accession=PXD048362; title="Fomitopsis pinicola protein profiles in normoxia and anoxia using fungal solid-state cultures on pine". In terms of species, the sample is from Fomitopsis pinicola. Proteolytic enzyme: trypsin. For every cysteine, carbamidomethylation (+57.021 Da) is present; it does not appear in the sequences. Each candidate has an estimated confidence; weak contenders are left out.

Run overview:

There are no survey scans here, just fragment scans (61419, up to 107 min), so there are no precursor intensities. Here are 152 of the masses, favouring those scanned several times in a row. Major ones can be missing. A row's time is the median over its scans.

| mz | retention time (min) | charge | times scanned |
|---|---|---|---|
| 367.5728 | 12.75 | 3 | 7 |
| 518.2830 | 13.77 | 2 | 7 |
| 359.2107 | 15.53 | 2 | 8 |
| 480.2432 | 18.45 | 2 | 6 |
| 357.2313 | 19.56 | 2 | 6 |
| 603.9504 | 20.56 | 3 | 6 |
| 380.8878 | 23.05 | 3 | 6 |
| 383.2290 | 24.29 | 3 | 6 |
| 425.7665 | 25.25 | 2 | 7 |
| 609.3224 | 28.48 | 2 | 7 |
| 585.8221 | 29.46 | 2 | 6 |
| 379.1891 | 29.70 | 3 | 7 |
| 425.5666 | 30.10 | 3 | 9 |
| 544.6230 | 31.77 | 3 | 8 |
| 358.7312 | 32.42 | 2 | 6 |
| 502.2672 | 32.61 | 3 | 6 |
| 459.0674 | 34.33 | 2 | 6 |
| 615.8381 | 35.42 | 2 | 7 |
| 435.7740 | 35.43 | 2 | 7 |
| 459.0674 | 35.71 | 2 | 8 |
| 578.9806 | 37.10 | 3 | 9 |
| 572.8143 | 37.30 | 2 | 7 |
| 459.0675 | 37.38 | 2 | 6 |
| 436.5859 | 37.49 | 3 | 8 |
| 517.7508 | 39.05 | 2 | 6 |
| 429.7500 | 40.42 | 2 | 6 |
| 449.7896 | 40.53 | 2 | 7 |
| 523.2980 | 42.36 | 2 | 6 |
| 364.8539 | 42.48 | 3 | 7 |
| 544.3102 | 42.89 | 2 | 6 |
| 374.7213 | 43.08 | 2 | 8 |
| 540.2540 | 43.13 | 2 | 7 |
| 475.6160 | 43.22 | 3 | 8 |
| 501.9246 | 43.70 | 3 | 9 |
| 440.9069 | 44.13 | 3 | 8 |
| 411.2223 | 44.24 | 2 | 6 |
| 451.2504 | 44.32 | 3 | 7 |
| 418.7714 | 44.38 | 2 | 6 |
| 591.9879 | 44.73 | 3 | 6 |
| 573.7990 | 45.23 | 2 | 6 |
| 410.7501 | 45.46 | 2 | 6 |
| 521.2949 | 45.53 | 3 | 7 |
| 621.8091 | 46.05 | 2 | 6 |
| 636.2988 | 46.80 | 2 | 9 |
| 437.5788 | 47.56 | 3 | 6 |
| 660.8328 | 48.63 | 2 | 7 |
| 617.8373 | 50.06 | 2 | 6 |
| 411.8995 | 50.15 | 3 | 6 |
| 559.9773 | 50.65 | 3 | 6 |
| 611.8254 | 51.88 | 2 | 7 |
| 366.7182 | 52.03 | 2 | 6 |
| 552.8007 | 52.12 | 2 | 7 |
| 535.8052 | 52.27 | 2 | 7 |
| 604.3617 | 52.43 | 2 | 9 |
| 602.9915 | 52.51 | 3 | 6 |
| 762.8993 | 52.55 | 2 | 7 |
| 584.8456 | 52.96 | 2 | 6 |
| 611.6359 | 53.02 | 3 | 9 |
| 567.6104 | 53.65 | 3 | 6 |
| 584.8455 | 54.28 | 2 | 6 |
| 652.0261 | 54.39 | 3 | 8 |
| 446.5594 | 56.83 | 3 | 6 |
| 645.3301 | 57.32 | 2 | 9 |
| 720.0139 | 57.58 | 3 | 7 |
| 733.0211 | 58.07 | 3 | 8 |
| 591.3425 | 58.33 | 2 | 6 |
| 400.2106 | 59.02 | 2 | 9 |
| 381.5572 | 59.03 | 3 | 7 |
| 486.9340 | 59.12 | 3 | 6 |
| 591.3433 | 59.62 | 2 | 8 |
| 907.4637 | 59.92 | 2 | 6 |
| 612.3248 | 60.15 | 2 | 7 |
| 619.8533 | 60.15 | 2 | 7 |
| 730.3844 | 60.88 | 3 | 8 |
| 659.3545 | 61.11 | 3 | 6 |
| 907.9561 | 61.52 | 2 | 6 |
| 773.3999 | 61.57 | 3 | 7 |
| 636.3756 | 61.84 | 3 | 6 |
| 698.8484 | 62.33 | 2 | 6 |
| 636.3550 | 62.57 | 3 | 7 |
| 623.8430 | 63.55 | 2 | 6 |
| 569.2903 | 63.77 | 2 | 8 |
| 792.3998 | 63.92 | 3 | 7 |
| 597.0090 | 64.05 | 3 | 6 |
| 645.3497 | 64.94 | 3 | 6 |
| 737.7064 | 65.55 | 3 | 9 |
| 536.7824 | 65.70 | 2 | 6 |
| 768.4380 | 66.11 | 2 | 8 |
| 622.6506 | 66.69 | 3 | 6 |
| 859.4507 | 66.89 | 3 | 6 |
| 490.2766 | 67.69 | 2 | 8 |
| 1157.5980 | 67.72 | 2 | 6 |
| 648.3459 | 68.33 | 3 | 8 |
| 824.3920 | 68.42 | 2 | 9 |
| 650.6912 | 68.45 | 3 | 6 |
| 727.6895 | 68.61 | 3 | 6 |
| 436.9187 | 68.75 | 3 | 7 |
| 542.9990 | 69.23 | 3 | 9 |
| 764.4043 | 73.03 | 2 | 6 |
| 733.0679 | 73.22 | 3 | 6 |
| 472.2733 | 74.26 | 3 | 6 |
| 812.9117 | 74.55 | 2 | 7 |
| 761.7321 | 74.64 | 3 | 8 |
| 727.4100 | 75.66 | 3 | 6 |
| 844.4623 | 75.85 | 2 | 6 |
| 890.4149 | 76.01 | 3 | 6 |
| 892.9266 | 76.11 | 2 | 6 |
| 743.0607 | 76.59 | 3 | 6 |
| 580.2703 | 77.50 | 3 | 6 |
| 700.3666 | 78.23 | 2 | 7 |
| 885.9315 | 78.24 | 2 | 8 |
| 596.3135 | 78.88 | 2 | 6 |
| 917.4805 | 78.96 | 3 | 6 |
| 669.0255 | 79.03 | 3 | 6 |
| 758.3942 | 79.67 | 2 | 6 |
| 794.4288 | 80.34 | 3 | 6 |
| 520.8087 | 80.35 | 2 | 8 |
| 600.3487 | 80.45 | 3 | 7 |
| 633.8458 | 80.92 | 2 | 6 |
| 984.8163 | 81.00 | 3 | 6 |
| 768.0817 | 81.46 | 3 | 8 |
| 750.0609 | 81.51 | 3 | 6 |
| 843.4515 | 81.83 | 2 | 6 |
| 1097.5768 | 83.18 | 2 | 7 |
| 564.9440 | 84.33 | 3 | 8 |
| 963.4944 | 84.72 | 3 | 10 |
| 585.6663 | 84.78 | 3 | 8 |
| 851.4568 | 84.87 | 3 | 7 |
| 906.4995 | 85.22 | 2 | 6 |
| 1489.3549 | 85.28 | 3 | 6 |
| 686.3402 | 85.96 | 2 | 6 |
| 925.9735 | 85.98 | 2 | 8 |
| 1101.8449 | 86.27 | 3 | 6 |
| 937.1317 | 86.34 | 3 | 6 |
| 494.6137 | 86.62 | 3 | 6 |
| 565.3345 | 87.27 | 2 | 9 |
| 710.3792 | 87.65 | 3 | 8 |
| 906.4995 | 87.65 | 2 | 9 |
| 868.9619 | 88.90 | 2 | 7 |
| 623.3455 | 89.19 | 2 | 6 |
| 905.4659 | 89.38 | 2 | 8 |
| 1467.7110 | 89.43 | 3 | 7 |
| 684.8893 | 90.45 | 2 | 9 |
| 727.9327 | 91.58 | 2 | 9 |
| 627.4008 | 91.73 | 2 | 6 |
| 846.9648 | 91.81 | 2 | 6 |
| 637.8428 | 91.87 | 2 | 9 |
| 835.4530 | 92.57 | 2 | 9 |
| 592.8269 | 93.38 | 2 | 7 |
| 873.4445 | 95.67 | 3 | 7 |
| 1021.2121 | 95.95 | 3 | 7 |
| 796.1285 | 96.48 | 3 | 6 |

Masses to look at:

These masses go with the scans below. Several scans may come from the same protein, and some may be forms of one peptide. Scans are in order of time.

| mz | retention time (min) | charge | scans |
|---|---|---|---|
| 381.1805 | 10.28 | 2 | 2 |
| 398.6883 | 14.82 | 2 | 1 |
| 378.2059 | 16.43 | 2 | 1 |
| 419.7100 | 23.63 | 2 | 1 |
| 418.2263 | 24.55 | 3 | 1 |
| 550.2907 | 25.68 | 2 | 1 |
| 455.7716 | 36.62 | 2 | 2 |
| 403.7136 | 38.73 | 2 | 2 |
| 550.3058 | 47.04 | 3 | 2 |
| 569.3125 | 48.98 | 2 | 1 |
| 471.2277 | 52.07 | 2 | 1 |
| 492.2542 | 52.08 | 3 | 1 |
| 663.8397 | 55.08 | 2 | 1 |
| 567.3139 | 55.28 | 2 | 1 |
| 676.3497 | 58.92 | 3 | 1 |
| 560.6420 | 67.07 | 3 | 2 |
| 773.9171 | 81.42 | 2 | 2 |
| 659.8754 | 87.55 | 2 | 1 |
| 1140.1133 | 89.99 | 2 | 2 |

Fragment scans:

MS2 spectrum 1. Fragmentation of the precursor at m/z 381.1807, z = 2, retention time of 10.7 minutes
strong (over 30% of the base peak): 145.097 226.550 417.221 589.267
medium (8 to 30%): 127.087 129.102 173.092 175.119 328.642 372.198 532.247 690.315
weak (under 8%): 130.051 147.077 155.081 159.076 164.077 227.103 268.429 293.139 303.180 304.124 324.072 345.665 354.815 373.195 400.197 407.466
Fragment assignments:
- 145.097: a2
- 155.081: b2-H2O
- 159.076: TG internal
- 173.092: b2
- 175.119: y1
- 303.180: y2
- 345.665: y6++
- 400.197: y3-NH3
- 417.221: y3
- 532.247: y4
- 589.267: y5
- 690.315: y6
Sequence: ATGDNQR
Posterior probability: 0.99
Protein: Pentulose kinase (FOMPIDRAFT_1116683, S8EF49, Fomitopsis schrenkii)

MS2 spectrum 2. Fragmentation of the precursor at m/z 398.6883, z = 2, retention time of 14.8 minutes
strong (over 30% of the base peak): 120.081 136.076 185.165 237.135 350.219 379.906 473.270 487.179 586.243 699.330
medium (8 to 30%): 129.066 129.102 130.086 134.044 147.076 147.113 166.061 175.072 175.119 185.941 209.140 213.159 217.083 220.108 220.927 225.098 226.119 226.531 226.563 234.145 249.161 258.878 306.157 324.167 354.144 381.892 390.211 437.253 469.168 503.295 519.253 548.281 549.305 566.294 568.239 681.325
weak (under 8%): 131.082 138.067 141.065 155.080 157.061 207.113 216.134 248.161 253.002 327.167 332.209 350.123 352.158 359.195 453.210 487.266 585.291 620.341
Fragment assignments:
- 129.102: y1-H2O
- 130.086: y1-NH3
- 147.113: y1
- 216.134: y2-H2O
- 234.145: y2
- 549.305: y5
Sequence: SCAMISK
Posterior probability: 0.90
Protein: Ribonucleoside-diphosphate reductase (FOMPIDRAFT_1130215, S8FDH0, Fomitopsis schrenkii)

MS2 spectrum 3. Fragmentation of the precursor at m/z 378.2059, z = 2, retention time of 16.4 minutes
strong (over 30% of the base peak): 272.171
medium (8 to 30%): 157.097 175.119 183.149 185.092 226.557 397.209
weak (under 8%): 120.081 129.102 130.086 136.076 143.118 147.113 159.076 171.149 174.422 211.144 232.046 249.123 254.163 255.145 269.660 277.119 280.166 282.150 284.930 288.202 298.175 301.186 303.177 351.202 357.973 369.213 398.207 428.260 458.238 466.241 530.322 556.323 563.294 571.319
Fragment assignments:
- 157.097: a2
- 175.119: y1
- 183.149: PI-CO internal
- 185.092: b2
- 211.144: PI internal
- 254.163: y2-H2O
- 255.145: y2-NH3
- 272.171: y2
- 280.166: b3-H2O
- 298.175: b3
- 351.202: b4-H2O
- 369.213: b4
- 397.209: PIAD internal
- 458.238: y4
- 571.319: y5
Sequence: SPIADPR
Posterior probability: 0.95
Protein: Pentulose kinase (FOMPIDRAFT_1116683, S8EF49, Fomitopsis schrenkii)

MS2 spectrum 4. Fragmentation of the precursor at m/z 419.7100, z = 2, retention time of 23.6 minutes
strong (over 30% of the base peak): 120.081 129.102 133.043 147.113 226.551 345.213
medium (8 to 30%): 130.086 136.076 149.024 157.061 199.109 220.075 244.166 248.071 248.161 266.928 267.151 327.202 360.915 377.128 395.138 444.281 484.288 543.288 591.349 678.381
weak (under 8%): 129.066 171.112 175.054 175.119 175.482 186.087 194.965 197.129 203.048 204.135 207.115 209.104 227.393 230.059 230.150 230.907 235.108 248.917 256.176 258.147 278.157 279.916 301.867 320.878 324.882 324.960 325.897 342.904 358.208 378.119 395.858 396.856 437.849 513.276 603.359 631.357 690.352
Fragment assignments:
- 120.081: Imm-F
- 129.102: y1-H2O
- 130.086: y1-NH3
- 133.043: a1
- 147.113: y1
- 171.112: PT-CO internal
- 197.129: VP internal
- 199.109: PT internal
- 220.075: a2
- 230.059: b2-H2O
- 230.150: y2-H2O
- 235.108: SF internal
- 248.071: b2
- 248.161: y2
- 327.202: y3-H2O
- 345.213: y3
- 377.128: b3-H2O
- 395.138: b3
- 444.281: y4
- 591.349: y5
- 678.381: y6
Sequence: CSFVPTK
Posterior probability: 0.99
Protein: Pentulose kinase (FOMPIDRAFT_1116683, S8EF49, Fomitopsis schrenkii)

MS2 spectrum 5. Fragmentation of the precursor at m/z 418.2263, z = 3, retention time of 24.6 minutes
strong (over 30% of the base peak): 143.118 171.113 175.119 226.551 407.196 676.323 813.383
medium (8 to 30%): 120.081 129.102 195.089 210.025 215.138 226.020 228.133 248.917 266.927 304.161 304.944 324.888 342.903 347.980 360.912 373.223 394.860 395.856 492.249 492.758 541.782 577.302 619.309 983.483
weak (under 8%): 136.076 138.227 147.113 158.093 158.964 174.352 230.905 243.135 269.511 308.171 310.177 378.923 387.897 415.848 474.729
Fragment assignments:
- 143.118: a2
- 158.093: y1-NH3
- 171.113: b2
- 175.119: y1
- 195.089: HG internal
- 215.138: IE-CO internal
- 228.133: AVG internal
- 243.135: IE internal
- 304.161: y2
- 308.171: GIH internal
- 407.196: y7++
- 492.249: y9++
- 541.782: y10++
- 577.302: y11++
- 619.309: y5
- 676.323: y6
- 813.383: y7
- 983.483: y9
Sequence: VAVGIHGSDIER
Posterior probability: 0.99
Protein: Ribonucleoside-diphosphate reductase (FOMPIDRAFT_1130215, S8FDH0, Fomitopsis schrenkii)

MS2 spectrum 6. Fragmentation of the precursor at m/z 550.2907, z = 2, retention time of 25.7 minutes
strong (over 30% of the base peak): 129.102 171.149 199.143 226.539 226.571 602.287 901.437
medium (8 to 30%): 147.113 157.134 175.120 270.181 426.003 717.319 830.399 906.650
Fragment assignments:
- 171.149: a2
- 175.120: y1
- 199.143: b2
- 270.181: b3
- 602.287: y5
- 717.319: y6
- 830.399: y7
- 901.437: y8
Sequence: VVAIDPNESR
Posterior probability: 0.99
Protein: Uncharacterized protein (FOMPIDRAFT_1164416, S8FLH8, Fomitopsis schrenkii)

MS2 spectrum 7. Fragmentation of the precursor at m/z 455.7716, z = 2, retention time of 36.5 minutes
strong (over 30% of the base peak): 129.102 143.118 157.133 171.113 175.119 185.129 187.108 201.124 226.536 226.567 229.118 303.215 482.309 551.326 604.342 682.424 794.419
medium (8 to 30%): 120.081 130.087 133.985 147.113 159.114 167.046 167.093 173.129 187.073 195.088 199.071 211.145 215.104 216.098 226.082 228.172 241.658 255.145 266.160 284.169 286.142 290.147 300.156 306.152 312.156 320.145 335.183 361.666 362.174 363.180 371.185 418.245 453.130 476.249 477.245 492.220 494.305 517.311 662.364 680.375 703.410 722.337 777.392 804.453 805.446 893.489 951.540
Fragment assignments:
- 175.119: y1
- 201.124: a2
- 229.118: b2
- 241.658: y4++
- 255.145: y2-NH3
- 312.156: b3-H2O
- 482.309: y4
- 682.424: y6
Sequence: VETVPIPR
Posterior probability: 0.85
Protein: Uncharacterized protein (FOMPIDRAFT_1164416, S8FLH8, Fomitopsis schrenkii)
Probably mixed in: VAIADVNEGPLHK, charge 3, m/z 454.92; its peaks: y1 147.113, b2 171.113, y2 284.169, y4 494.305, y5 551.326, y6 680.375, y7 794.419, y8 893.489

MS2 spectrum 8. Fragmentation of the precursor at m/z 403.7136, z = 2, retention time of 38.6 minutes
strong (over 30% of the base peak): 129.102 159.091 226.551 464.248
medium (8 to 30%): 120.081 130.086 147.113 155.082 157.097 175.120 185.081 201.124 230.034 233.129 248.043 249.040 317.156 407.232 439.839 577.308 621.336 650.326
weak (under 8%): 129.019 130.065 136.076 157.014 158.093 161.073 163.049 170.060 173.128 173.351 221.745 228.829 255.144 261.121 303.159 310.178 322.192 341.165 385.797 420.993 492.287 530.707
Fragment assignments:
- 129.102: a2
- 130.086: y1-NH3
- 136.076: Imm-Y
- 147.113: y1
- 155.082: GP internal
- 157.097: b2
- 159.091: Imm-W
- 233.129: PY-CO internal
- 261.121: PY internal
- 310.178: y2
- 317.156: y5-NH3++
- 407.232: y3
- 464.248: y4
- 650.326: y5
Sequence: GVWGPYK
Posterior probability: 0.98
Protein: Pentulose kinase (FOMPIDRAFT_1116683, S8EF49, Fomitopsis schrenkii)

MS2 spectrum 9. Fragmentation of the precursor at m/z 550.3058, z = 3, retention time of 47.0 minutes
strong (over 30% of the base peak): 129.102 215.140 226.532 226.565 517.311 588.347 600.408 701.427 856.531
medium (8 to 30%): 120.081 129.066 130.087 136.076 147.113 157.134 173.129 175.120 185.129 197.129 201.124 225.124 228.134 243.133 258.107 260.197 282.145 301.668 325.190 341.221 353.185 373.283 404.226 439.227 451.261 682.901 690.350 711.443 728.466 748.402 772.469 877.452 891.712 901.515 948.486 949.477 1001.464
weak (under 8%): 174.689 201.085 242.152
Fragment assignments:
- 136.076: Imm-Y
- 175.120: y1
- 301.668: b5-H2O++
- 404.226: y3
- 439.227: b7++
- 451.261: y8++
- 517.311: y4
- 588.347: y5
- 701.427: y6
- 748.402: b6
- 772.469: y7
- 877.452: b7
- 901.515: y8
- 948.486: b8
Sequence: KYNLTQEAIALQTR
Posterior probability: 0.99
Protein: Pentulose kinase (FOMPIDRAFT_1116683, S8EF49, Fomitopsis schrenkii)
Probably mixed in: EIGAQGAVLLK, charge 2, m/z 549.83; its peaks: y1 147.113, b2 243.133, y2 260.197, y3 373.283, y6 600.408, y7 728.466, y9 856.531

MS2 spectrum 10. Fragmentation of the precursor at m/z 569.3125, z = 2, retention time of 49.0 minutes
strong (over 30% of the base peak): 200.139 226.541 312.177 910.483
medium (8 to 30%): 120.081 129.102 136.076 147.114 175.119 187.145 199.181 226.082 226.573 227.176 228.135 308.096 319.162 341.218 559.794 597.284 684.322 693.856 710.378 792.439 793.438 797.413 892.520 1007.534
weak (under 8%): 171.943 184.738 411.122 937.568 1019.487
Fragment assignments:
- 175.119: y1
- 200.139: a2
- 228.135: b2
- 312.177: y2
- 341.218: b3
- 684.322: y5
- 797.413: y6
- 910.483: y7
Sequence: NIILWADHR
Posterior probability: 0.99
Protein: Pentulose kinase (FOMPIDRAFT_1116683, S8EF49, Fomitopsis schrenkii)

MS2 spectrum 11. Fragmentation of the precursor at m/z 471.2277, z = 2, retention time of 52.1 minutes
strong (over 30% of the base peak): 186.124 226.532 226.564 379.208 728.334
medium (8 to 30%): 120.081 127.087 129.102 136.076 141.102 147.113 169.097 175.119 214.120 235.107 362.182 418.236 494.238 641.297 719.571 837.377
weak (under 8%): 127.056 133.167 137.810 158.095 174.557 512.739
Fragment assignments:
- 120.081: Imm-F
- 158.095: y1-NH3
- 175.119: y1
- 186.124: a2
- 214.120: b2
- 235.107: SF internal
- 362.182: y3-NH3
- 379.208: y3
- 494.238: y4
- 641.297: y5
- 728.334: y6
Sequence: NVSFDFGR
Posterior probability: 0.99
Protein: Uncharacterized protein (FOMPIDRAFT_1164416, S8FLH8, Fomitopsis schrenkii)

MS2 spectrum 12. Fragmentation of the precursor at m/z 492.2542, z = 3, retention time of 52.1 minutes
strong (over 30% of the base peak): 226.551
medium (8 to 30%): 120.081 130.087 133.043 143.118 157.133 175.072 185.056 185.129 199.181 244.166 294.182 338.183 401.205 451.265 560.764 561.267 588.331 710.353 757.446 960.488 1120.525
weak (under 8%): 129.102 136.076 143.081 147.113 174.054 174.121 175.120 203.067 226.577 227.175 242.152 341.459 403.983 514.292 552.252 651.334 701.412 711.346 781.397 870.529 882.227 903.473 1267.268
Fragment assignments:
- 133.043: Imm-C(cam)
- 136.076: Imm-Y
- 157.133: a2
- 175.120: y1
- 185.129: b2
- 242.152: b3
- 338.183: y2
- 451.265: y3
- 552.252: y9-NH3++
- 560.764: y9++
- 561.267: y9++ iso1
- 588.331: y4
- 701.412: y5
- 903.473: y7
- 960.488: y8
- 1120.525: y9
Sequence: LAGLCGSDLHIYR
Posterior probability: 0.99
Protein: Uncharacterized protein (FOMPIDRAFT_1164416, S8FLH8, Fomitopsis schrenkii)

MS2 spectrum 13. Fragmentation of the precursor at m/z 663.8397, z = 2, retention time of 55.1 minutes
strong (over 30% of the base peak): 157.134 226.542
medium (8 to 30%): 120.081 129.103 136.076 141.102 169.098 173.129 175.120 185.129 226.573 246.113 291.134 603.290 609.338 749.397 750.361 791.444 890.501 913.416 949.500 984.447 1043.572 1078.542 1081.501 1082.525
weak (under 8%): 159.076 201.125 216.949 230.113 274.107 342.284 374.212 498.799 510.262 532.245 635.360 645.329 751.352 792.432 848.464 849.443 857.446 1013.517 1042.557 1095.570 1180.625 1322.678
Fragment assignments:
- 136.076: Imm-Y
- 157.134: a2
- 175.120: y1
- 185.129: b2
- 635.360: y5
- 749.397: y6
- 848.464: y7-CH4SO
- 1013.517: y8
Sequence: AIETYNLM[Oxidation]SLR
Posterior probability: 0.99
Protein: Ribonucleoside-diphosphate reductase (FOMPIDRAFT_1130215, S8FDH0, Fomitopsis schrenkii)
Probably mixed in: TVTHAVVTVPAYFNDAQR, charge 3, m/z 663.68; its peaks: b2 201.125, y5 603.290, b6 609.338, y6 750.361, y7 913.416

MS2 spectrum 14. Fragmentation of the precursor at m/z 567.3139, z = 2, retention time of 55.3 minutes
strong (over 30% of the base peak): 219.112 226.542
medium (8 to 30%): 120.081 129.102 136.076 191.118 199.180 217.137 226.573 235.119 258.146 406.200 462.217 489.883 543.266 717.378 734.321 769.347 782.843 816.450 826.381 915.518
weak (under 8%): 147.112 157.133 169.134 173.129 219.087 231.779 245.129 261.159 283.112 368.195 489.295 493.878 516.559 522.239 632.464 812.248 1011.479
Fragment assignments:
- 120.081: Imm-F
- 129.102: y1-H2O
- 147.112: y1
- 191.118: a2
- 219.112: b2
- 462.217: y4
- 717.378: y7
- 816.450: y8
- 915.518: y9
Sequence: AFVVAAIDEAK
Posterior probability: 0.99
Protein: Uncharacterized protein (FOMPIDRAFT_1164416, S8FLH8, Fomitopsis schrenkii)

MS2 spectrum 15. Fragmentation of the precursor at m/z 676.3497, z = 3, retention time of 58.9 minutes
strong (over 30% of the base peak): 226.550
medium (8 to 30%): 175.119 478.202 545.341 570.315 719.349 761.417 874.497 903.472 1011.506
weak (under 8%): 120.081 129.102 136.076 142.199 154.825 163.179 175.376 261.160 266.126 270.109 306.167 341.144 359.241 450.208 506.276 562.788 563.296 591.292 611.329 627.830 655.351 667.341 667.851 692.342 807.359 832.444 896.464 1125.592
Fragment assignments:
- 175.119: y1
- 306.167: y5++
- 359.241: y3
- 562.788: y10++
- 611.329: y5
- 655.351: b7-CH4SO
- 719.349: b7
- 832.444: b8
- 896.464: y8
- 903.472: b9
Sequence: M[Oxidation]RGSITGLALDDGLHDLAR
Posterior probability: 0.90
Protein: Pentulose kinase (FOMPIDRAFT_1116683, S8EF49, Fomitopsis schrenkii)

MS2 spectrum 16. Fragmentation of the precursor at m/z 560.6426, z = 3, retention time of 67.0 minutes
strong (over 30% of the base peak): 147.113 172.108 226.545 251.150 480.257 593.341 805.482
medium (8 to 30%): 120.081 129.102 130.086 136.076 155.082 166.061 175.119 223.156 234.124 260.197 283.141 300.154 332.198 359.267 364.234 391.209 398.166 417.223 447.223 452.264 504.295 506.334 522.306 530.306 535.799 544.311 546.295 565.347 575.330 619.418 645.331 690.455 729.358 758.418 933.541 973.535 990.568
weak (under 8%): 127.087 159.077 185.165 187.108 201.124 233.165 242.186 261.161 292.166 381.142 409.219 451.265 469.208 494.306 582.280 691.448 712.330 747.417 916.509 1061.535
Fragment assignments:
- 120.081: Imm-F
- 136.076: Imm-Y
- 175.119: y1
- 292.166: b2
- 417.223: y3
- 530.306: y4
- 645.331: y5
- 758.418: y6
Sequence: YKIFLEQIDIQNR
Posterior probability: 0.90
Protein: Pentulose kinase (FOMPIDRAFT_1116683, S8EF49, Fomitopsis schrenkii)
Probably mixed in: IHISAAPGQDALFVIK, charge 3, m/z 560.65; its peaks: y1 147.113, b2 251.150, y2 260.197, y3 359.267, b3 364.234, b4 451.265, y4 506.334, b5 522.306, b6 593.341, y5 619.418, y6 690.455, b8 747.417, y7 805.482, y8 933.541, y9 990.568, b11 1061.535

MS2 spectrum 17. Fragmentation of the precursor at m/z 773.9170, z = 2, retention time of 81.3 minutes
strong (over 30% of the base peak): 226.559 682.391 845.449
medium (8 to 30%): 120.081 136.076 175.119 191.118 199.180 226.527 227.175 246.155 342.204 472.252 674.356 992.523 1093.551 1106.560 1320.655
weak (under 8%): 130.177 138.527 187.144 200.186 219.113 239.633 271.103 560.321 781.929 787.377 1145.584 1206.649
Fragment assignments:
- 120.081: Imm-F
- 136.076: Imm-Y
- 175.119: y1
- 199.180: a2
- 200.186: a2 iso1
- 227.175: b2
- 246.155: y2
- 342.204: b3
- 472.252: y4
- 682.391: y6
- 845.449: y7
- 992.523: y8
- 1106.560: y9
- 1320.655: y11
Sequence: IIDVNFYPIPEAR
Posterior probability: 0.99
Protein: Ribonucleoside-diphosphate reductase (FOMPIDRAFT_1130215, S8FDH0, Fomitopsis schrenkii)

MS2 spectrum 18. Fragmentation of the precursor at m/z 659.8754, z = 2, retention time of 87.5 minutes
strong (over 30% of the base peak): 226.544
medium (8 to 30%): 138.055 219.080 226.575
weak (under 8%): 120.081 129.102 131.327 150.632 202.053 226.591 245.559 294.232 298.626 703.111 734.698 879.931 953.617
Fragment assignments:
- 120.081: Imm-F
- 129.102: y1-H2O
- 219.080: b2
- 953.617: y9
Sequence: AM[Oxidation]FPLALEVLAK
Posterior probability: 0.60
Protein: Uncharacterized protein (FOMPIDRAFT_1164416, S8FLH8, Fomitopsis schrenkii), if the peptide is right

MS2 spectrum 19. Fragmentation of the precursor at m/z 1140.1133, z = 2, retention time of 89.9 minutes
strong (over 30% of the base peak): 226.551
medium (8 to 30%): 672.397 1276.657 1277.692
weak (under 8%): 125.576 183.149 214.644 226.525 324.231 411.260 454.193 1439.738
Fragment assignments:
- 324.231: PLL internal
- 411.260: b4
- 672.397: y6
- 1276.657: y12
- 1439.738: y13
Sequence: LSPLLTGSAYPSSSFVPESVLK
Posterior probability: 0.60
Protein: Uncharacterized protein (FOMPIDRAFT_1164416, S8FLH8, Fomitopsis schrenkii), if the peptide is right

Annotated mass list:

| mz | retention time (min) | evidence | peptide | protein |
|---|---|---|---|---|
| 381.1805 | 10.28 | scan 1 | ATGDNQR | Pentulose kinase (S8EF49) |
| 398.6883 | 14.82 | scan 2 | SCAMISK | Ribonucleoside-diphosphate reductase (S8FDH0) |
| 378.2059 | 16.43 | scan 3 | SPIADPR | Pentulose kinase (S8EF49) |
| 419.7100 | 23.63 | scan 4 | CSFVPTK | Pentulose kinase (S8EF49) |
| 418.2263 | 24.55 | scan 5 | VAVGIHGSDIER | Ribonucleoside-diphosphate reductase (S8FDH0) |
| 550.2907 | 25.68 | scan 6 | VVAIDPNESR | Uncharacterized protein (S8FLH8) |
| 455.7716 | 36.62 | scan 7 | VETVPIPR | Uncharacterized protein (S8FLH8) |
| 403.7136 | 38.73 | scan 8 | GVWGPYK | Pentulose kinase (S8EF49) |
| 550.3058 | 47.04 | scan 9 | KYNLTQEAIALQTR | Pentulose kinase (S8EF49) |
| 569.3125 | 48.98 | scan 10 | NIILWADHR | Pentulose kinase (S8EF49) |
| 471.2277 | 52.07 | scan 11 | NVSFDFGR | Uncharacterized protein (S8FLH8) |
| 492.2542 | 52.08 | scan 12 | LAGLCGSDLHIYR | Uncharacterized protein (S8FLH8) |
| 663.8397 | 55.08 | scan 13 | AIETYNLM[Oxidation]SLR | Ribonucleoside-diphosphate reductase (S8FDH0) |
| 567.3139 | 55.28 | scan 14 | AFVVAAIDEAK | Uncharacterized protein (S8FLH8) |
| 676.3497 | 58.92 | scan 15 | M[Oxidation]RGSITGLALDDGLHDLAR | Pentulose kinase (S8EF49) |
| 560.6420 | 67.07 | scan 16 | YKIFLEQIDIQNR | Pentulose kinase (S8EF49) |
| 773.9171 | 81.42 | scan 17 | IIDVNFYPIPEAR | Ribonucleoside-diphosphate reductase (S8FDH0) |
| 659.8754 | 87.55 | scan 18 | AM[Oxidation]FPLALEVLAK (uncertain) | Uncharacterized protein (S8FLH8), if the peptide is right |
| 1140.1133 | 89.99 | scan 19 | LSPLLTGSAYPSSSFVPESVLK (uncertain) | Uncharacterized protein (S8FLH8), if the peptide is right |

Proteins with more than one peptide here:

- Scans 1, 3, 4, 8, 9, 10, 15 and 16: 8 peptides of Pentulose kinase (FOMPIDRAFT_1116683, S8EF49, Fomitopsis schrenkii). These scans cover residues 112-120, 180-186, 195-201, 320-326, 409-448 and 557-569 of its 579 residues.
- Scans 2, 5, 13 and 17: 4 peptides of Ribonucleoside-diphosphate reductase (FOMPIDRAFT_1130215, S8FDH0, Fomitopsis schrenkii). These scans cover residues 175-197, 238-244 and 480-492 of its 870 residues.
- Scans 6, 7, 11, 12 and 14: 5 peptides of Uncharacterized protein (FOMPIDRAFT_1164416, S8FLH8, Fomitopsis schrenkii). These scans cover residues 23-30, 43-55, 268-277, 297-307 and 367-374 of its 435 residues. Scans 18 and 19 may belong here too.